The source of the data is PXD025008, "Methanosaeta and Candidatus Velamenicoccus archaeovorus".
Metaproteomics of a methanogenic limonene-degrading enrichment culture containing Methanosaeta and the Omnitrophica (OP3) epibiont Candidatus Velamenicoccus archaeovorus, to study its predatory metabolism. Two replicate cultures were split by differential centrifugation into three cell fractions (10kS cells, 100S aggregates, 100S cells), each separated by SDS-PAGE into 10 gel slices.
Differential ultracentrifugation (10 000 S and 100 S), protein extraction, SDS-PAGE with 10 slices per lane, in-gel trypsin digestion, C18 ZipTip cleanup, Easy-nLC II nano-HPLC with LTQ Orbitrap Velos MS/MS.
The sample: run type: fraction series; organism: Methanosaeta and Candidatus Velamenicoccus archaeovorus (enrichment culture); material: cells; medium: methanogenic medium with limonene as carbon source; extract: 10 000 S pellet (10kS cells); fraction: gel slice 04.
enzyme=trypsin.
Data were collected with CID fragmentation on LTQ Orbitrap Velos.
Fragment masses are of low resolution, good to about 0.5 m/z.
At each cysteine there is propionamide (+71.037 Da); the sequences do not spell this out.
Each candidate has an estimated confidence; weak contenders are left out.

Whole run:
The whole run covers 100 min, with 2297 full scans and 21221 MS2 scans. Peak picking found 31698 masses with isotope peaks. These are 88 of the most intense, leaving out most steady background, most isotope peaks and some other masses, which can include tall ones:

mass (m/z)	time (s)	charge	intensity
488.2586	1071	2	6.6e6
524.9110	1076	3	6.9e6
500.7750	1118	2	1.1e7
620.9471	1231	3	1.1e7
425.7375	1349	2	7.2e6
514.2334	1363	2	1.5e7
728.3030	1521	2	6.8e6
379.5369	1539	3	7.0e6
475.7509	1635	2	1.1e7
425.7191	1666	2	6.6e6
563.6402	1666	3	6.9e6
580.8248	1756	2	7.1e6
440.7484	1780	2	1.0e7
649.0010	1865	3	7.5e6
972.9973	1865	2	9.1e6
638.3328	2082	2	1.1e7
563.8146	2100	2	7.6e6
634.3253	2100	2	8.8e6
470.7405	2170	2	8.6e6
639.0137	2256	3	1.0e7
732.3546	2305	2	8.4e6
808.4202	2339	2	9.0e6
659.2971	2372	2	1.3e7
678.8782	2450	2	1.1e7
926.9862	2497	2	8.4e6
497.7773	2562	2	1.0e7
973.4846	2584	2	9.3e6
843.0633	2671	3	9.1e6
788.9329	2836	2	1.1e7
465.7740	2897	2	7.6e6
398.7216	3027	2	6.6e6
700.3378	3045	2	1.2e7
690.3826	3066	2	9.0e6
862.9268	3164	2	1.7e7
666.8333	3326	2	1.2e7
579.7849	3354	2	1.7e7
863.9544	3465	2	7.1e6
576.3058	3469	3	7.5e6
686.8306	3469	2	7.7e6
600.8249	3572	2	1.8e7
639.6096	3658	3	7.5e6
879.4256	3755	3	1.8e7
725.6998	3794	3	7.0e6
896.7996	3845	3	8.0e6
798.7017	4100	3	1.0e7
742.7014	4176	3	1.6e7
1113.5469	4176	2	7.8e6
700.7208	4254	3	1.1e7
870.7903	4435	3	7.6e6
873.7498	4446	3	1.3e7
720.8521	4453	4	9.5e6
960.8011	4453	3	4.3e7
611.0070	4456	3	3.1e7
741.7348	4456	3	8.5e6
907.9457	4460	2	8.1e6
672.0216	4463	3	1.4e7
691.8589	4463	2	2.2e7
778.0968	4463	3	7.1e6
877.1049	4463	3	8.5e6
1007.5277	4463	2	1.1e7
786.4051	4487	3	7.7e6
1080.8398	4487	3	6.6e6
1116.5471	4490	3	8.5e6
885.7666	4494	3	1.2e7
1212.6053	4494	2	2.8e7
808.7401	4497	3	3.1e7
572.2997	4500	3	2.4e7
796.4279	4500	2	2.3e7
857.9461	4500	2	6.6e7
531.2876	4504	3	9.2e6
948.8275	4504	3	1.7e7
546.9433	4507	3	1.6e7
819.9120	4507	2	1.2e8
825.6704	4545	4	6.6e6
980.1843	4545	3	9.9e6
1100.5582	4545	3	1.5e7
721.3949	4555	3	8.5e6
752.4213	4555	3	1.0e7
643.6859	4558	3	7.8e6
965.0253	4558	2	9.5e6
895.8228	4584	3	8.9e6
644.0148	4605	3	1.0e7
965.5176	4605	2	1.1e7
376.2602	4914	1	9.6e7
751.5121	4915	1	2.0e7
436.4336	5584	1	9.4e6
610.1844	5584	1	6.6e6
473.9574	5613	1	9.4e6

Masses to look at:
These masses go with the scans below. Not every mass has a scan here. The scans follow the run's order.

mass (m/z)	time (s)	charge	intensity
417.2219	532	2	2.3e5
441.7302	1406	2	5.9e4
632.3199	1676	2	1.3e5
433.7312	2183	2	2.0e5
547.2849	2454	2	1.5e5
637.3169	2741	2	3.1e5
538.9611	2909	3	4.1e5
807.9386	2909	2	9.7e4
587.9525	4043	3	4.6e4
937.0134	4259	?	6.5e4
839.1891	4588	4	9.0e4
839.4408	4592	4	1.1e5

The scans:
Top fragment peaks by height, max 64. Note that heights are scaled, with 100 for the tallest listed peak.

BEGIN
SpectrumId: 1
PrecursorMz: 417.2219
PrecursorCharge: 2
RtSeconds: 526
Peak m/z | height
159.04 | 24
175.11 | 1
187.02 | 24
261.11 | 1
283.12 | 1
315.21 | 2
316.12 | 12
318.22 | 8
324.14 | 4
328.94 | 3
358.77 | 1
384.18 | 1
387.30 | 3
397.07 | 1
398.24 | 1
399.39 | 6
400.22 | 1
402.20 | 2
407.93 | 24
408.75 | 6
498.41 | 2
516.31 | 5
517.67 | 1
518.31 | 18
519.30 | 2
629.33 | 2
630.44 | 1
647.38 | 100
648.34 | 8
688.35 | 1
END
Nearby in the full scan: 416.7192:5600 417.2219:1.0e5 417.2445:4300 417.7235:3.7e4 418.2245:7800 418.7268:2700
Top candidate: SVEVTGNK
Estimated confidence: confident
Not ruled out: none
Peak annotations: 159.04 is a2; 187.02 is b2; 315.21 is y6-H2O++; 316.12 is b3; 318.22 is y3; 324.14 is y6++; 387.30 is a4; 402.20 is y4-NH3; 407.93 is prec-H2O++; 516.31 is b5; 518.31 is y5; 519.30 is y5 isotope; 647.38 is y6; 648.34 is y6 isotope

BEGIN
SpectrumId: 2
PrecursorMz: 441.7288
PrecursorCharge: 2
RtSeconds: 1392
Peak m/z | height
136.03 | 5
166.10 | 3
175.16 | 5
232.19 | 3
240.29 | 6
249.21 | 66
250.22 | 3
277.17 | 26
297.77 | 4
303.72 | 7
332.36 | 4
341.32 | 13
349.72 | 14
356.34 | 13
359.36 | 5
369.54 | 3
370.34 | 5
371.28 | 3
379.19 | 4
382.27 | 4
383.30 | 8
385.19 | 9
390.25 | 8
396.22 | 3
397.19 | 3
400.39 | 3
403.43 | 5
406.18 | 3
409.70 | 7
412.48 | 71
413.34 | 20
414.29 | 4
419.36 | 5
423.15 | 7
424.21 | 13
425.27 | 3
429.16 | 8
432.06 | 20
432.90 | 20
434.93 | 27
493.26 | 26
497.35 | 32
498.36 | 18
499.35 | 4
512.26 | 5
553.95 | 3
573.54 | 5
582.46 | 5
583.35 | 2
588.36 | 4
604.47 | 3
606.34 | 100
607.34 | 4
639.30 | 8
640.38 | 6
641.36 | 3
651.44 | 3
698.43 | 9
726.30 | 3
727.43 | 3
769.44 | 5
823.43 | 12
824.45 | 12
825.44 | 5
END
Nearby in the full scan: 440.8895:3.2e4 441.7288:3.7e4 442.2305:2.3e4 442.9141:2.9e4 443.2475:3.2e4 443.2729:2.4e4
Top candidate: LYLNM[+15.9949]GR
Estimated confidence: confident
Not ruled out: none
Peak annotations: 136.03 is immonium Y; 175.16 is y1; 232.19 is y2; 249.21 is a2; 277.17 is b2; 379.19 is y3; 385.19 is y6++; 390.25 is b3; 493.26 is y4; 606.34 is y5; 607.34 is y5 isotope; 651.44 is b5; 769.44 is y6

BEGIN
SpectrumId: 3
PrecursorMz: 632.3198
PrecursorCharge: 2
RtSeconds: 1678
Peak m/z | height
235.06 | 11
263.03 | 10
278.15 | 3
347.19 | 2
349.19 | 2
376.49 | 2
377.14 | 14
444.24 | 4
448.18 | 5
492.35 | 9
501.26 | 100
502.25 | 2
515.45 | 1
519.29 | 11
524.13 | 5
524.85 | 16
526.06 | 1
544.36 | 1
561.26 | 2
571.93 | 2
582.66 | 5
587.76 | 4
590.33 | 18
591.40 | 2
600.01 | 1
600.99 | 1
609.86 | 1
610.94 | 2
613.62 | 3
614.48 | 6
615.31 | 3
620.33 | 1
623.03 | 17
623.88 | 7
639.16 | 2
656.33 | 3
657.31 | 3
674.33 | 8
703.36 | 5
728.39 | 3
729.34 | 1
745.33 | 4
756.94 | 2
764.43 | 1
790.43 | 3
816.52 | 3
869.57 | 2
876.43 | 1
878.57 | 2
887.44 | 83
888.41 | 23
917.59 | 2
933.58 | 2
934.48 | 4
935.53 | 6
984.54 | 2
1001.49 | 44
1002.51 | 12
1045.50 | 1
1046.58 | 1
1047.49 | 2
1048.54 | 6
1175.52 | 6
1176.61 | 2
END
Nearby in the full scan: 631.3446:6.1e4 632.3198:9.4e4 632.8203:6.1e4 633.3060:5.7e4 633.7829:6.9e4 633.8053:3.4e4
Top candidate: VYNPSLAATGDR
Estimated confidence: confident
Not ruled out: none
Peak annotations: 235.06 is a2; 263.03 is b2; 347.19 is y3; 377.14 is b3; 444.24 is y9++; 448.18 is y4; 492.35 is y10-H2O++; 501.26 is y10++ or y5-H2O; 519.29 is y5; 590.33 is y6; 591.40 is y6 isotope; 623.03 is prec-H2O++; 656.33 is b6-H2O; 657.31 is b6-NH3; 674.33 is b6; 703.36 is y7; 728.39 is b7-NH3; 729.34 is b7-NH3 isotope; 745.33 is b7; 790.43 is y8; 816.52 is b8; 869.57 is y9-H2O; 887.44 is y9; 888.41 is y9 isotope; 1001.49 is y10; 1002.51 is y10 isotope

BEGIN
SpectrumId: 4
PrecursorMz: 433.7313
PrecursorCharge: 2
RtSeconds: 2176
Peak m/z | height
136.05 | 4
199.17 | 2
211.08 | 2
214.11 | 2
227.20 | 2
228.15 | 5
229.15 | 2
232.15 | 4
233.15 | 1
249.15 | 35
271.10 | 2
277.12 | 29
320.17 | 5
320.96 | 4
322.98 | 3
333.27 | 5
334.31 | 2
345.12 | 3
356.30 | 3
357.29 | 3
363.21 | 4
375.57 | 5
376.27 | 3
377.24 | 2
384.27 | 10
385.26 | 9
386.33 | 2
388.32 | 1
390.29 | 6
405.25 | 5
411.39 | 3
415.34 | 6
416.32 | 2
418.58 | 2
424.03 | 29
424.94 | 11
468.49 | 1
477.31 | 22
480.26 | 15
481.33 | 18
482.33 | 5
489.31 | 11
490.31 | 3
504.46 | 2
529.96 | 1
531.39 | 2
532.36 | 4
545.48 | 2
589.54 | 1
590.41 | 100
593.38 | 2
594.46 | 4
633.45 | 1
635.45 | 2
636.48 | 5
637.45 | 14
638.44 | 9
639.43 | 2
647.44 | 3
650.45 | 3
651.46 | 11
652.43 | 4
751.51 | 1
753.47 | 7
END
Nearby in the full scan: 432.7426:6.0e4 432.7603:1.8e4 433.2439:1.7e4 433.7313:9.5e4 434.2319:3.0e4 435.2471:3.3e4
Compared with scan 2, the neutral mass is about 16.00 Da lighter. Recurring here: that scan's b2, b3 and y2. Shifted by that mass: scan 2's y3 to 363.21, y4 to 477.31, y5 to 590.41, y6 to 753.47.
Top candidate: LYLNMGR
Estimated confidence: confident
Not ruled out: none
Peak annotations: 136.05 is immonium Y; 232.15 is y2; 249.15 is a2; 277.12 is b2; 363.21 is y3; 390.29 is b3; 477.31 is y4; 504.46 is b4; 590.41 is y5; 753.47 is y6

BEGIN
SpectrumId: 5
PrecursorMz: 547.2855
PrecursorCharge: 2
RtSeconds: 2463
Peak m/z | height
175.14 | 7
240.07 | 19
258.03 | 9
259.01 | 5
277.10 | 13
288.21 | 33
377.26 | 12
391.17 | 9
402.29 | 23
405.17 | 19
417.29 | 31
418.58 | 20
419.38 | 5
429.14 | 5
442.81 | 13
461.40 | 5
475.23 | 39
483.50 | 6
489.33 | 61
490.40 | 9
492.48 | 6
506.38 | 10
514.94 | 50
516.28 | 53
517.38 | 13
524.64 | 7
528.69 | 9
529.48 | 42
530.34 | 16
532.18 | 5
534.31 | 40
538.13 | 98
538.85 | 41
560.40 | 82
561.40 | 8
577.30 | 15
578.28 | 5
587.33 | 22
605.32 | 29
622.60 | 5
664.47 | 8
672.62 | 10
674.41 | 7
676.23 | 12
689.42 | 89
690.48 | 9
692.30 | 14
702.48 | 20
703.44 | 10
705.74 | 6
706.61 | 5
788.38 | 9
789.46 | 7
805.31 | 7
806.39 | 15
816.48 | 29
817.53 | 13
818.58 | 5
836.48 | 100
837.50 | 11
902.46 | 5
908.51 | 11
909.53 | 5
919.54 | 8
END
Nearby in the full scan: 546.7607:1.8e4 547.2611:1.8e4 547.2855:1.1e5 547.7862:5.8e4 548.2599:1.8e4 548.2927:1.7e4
Top candidate: GSIFEASNLR
Estimated confidence: confident
Not ruled out: none
Peak annotations: 175.14 is y1; 288.21 is y2; 377.26 is a4; 402.29 is y3; 405.17 is b4; 475.23 is y8++; 489.33 is y4; 490.40 is y4 isotope; 516.28 is b5-H2O; 517.38 is b5-H2O isotope; 534.31 is b5; 538.13 is prec-H2O++; 560.40 is y5; 561.40 is y5 isotope; 577.30 is a6; 587.33 is b6-H2O; 605.32 is b6; 674.41 is b7-H2O; 689.42 is y6; 690.48 is y6 isotope; 692.30 is b7; 788.38 is b8-H2O; 806.39 is b8; 836.48 is y7; 837.50 is y7 isotope; 902.46 is b9-NH3; 919.54 is b9

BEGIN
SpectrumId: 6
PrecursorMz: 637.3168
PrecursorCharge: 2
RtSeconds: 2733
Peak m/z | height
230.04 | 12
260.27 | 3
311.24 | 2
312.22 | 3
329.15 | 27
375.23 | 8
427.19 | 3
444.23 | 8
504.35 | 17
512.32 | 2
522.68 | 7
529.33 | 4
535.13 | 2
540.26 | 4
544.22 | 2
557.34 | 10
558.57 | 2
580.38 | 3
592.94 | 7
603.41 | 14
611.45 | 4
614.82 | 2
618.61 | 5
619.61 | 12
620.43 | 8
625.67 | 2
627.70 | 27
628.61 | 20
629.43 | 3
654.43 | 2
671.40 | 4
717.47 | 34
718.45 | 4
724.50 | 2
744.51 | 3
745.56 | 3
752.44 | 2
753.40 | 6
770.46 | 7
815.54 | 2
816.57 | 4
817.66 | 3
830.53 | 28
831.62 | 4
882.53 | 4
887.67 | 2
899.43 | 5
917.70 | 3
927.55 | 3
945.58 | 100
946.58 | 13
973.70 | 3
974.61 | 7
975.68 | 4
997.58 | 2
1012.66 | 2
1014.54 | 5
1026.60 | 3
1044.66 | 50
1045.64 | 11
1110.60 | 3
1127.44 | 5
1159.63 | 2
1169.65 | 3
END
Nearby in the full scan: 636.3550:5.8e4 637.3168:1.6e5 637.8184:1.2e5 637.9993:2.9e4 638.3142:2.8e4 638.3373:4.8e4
Top candidate: NDVDLNVEDLK
Estimated confidence: confident
Not ruled out: none
Peak annotations: 230.04 is b2; 260.27 is y2; 311.24 is b3-H2O; 312.22 is b3-NH3; 329.15 is b3; 375.23 is y3; 427.19 is b4-NH3; 444.23 is b4; 504.35 is y4; 529.33 is a5; 540.26 is b5-NH3; 557.34 is b5; 580.38 is y10++; 603.41 is y5; 654.43 is b6-NH3; 671.40 is b6; 717.47 is y6; 718.45 is y6 isotope; 752.44 is b7-H2O; 753.40 is b7-NH3; 770.46 is b7; 830.53 is y7; 831.62 is y7 isotope; 882.53 is b8-NH3; 899.43 is b8; 927.55 is y8-H2O; 945.58 is y8; 946.58 is y8 isotope; 997.58 is b9-NH3; 1014.54 is b9; 1026.60 is y9-H2O; 1044.66 is y9; 1045.64 is y9 isotope; 1110.60 is b10-NH3; 1159.63 is y10

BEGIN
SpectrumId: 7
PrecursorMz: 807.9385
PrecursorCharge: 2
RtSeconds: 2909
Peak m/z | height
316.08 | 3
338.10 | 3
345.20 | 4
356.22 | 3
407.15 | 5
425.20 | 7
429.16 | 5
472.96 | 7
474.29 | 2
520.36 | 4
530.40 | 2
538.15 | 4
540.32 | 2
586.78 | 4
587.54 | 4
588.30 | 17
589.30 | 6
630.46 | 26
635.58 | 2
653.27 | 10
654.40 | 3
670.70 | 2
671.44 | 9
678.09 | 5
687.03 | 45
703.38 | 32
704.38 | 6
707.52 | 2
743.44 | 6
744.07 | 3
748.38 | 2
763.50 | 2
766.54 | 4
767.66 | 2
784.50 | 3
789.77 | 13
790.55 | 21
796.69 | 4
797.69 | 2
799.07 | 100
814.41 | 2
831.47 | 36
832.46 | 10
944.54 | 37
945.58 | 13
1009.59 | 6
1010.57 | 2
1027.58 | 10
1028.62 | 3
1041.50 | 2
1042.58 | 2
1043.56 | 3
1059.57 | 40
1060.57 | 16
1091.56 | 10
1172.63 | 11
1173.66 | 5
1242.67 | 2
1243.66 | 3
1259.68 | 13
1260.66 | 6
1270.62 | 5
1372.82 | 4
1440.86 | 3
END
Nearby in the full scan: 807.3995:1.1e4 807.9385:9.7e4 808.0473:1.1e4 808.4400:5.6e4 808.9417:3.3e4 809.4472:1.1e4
Top candidate: EILSLDIKDNEAVR
Estimated confidence: confident
Not ruled out: none
Peak annotations: 345.20 is y3; 356.22 is b3; 425.20 is b4-H2O; 472.96 is y8++; 474.29 is y4; 530.40 is y9++; 588.30 is y5; 589.30 is y5 isotope; 630.46 is y11++; 653.27 is b6-H2O; 671.44 is b6; 687.03 is y12++; 703.38 is y6; 704.38 is y6 isotope; 743.44 is y13++; 766.54 is b7-H2O; 767.66 is b7-H2O isotope; 784.50 is b7; 799.07 is prec-H2O++; 814.41 is y7-NH3; 831.47 is y7; 832.46 is y7 isotope; 944.54 is y8; 945.58 is y8 isotope; 1009.59 is b9-H2O; 1027.58 is b9; 1028.62 is b9 isotope; 1041.50 is y9-H2O; 1059.57 is y9; 1060.57 is y9 isotope; 1172.63 is y10; 1173.66 is y10 isotope; 1259.68 is y11; 1260.66 is y11 isotope; 1270.62 is b11; 1372.82 is y12; 1440.86 is b13

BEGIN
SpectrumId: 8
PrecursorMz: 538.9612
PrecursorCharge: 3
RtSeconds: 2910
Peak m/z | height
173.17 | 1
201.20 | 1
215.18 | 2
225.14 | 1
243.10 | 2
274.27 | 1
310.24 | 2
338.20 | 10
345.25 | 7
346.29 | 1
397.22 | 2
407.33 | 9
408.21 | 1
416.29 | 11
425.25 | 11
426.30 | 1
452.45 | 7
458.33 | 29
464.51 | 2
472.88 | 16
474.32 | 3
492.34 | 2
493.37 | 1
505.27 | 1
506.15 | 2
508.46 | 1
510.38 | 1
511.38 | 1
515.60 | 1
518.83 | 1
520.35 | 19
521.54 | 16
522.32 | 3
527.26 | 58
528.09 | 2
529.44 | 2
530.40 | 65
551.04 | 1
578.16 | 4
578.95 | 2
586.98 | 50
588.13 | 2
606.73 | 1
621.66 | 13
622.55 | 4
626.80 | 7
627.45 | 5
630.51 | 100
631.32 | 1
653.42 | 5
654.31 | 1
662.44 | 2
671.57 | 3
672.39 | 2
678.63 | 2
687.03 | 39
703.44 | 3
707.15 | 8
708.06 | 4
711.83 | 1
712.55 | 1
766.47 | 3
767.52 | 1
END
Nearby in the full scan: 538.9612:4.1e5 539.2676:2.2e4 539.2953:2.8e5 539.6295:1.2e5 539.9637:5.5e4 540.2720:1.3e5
The same neutral mass as scan 7, in a different charge state and at about the same time. The peaks in common include that scan's y3, y4, y6, y8++, y9++, y11++ and y12++.
Top candidate: EILSLDIKDNEAVR
Estimated confidence: confident
Not ruled out: none
Peak annotations: 243.10 is b2; 338.20 is b3-H2O; 345.25 is y3; 407.33 is y7-H2O++; 416.29 is y7++; 425.25 is b4-H2O; 426.30 is b4-H2O isotope; 458.33 is y12+++; 472.88 is y8++; 474.32 is y4; 530.40 is y9++; 586.98 is y10++; 621.66 is y11-H2O++ or y11-NH3++; 630.51 is y11++; 653.42 is b6-H2O; 654.31 is b6-H2O isotope; 687.03 is y12++; 703.44 is y6; 766.47 is b7-H2O; 767.52 is b7-H2O isotope

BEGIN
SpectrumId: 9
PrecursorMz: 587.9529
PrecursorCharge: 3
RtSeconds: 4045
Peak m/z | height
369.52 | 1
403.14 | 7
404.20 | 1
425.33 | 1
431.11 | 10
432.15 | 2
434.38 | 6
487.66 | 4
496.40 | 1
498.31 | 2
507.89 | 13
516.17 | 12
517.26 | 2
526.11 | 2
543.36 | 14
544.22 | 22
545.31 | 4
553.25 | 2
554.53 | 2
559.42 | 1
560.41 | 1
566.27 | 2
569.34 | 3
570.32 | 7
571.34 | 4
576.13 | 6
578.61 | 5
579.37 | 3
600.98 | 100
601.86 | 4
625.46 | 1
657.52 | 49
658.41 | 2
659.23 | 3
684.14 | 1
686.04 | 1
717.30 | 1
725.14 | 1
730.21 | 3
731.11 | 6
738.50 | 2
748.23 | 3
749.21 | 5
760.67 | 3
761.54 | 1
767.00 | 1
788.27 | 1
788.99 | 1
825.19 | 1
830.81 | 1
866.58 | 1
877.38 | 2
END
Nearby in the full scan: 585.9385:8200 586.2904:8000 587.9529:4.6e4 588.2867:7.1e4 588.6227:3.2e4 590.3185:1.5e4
Top candidate: EGDFIDAFEIEHIAR
Estimated confidence: confident
Not ruled out: none
Peak annotations: 431.11 is b4-H2O; 432.15 is b4-H2O isotope; 434.38 is y7++; 507.89 is y8++; 543.36 is y9++; 544.22 is b5-H2O; 545.31 is b5-H2O isotope; 569.34 is b10++; 600.98 is y10++; 657.52 is y11++; 659.23 is b6-H2O; 731.11 is y12++; 738.50 is y6; 748.23 is b7

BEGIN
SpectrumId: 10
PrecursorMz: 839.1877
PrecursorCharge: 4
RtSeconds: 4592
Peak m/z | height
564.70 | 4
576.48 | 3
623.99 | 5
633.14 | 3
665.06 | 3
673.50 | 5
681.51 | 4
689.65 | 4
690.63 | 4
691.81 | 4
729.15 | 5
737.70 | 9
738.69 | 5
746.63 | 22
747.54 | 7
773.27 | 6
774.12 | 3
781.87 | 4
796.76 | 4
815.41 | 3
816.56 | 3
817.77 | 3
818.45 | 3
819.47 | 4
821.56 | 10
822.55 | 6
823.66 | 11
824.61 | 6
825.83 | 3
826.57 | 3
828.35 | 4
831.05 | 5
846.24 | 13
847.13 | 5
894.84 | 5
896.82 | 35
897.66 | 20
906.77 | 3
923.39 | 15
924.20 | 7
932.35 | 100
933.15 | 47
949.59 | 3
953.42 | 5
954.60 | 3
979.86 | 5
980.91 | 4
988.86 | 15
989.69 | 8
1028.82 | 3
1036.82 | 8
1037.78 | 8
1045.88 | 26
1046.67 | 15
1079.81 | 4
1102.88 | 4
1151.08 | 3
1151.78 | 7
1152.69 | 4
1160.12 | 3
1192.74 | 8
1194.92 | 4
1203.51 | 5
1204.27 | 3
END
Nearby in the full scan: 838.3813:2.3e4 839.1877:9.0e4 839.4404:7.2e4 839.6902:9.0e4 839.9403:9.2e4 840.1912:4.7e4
Top candidate: KDDATAAYLSDLNLATPALEDIVHQMIGLVR
Estimated confidence: fairly confident
Not ruled out: none
Peak annotations: 746.63 is b14++; 816.56 is y7; 823.66 is b16-H2O++; 846.24 is y15++; 896.82 is y16++; 923.39 is y17-H2O++ or y17-NH3++; 932.35 is y17++; 949.59 is b9; 988.86 is y18++; 1045.88 is y19++

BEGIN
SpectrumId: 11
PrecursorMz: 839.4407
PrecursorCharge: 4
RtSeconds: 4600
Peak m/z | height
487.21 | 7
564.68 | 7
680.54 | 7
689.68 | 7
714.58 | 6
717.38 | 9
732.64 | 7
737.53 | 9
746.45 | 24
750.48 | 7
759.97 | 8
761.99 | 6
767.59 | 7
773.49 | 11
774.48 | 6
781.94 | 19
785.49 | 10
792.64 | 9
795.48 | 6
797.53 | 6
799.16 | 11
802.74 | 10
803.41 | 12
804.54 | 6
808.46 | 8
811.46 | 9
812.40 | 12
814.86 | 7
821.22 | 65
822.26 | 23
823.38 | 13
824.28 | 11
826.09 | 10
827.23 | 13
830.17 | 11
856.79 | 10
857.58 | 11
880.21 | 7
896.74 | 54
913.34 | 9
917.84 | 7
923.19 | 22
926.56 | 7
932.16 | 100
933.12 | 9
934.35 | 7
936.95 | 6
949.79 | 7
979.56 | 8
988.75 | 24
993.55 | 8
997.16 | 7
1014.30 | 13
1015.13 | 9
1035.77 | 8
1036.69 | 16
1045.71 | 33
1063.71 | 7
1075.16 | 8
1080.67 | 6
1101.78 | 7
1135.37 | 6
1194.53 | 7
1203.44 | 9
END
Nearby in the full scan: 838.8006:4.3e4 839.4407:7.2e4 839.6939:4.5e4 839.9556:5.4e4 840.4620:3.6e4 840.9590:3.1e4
Top candidate: KDDATAAYLSDLNLATPALEDIVHQMIGLVR at M+1
Estimated confidence: fairly confident
Not ruled out: none
Peak annotations: 746.45 is b14++; 761.99 is y13++; 781.94 is b15++; 797.53 is y14++; 802.74 is y22+++; 896.74 is y16++; 923.19 is y17-H2O++; 932.16 is y17++; 988.75 is y18++; 1036.69 is b10 or y19-H2O++; 1045.71 is y19++; 1203.44 is y22++

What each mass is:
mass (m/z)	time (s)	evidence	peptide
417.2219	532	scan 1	SVEVTGNK
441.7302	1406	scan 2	LYLNM[+15.9949]GR
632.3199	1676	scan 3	VYNPSLAATGDR
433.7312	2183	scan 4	LYLNMGR
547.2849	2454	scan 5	GSIFEASNLR
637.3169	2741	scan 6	NDVDLNVEDLK
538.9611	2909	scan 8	EILSLDIKDNEAVR
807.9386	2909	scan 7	EILSLDIKDNEAVR
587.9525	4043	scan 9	EGDFIDAFEIEHIAR
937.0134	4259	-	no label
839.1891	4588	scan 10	KDDATAAYLSDLNLATPALEDIVHQMIGLVR
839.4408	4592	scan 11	KDDATAAYLSDLNLATPALEDIVHQMIGLVR at M+1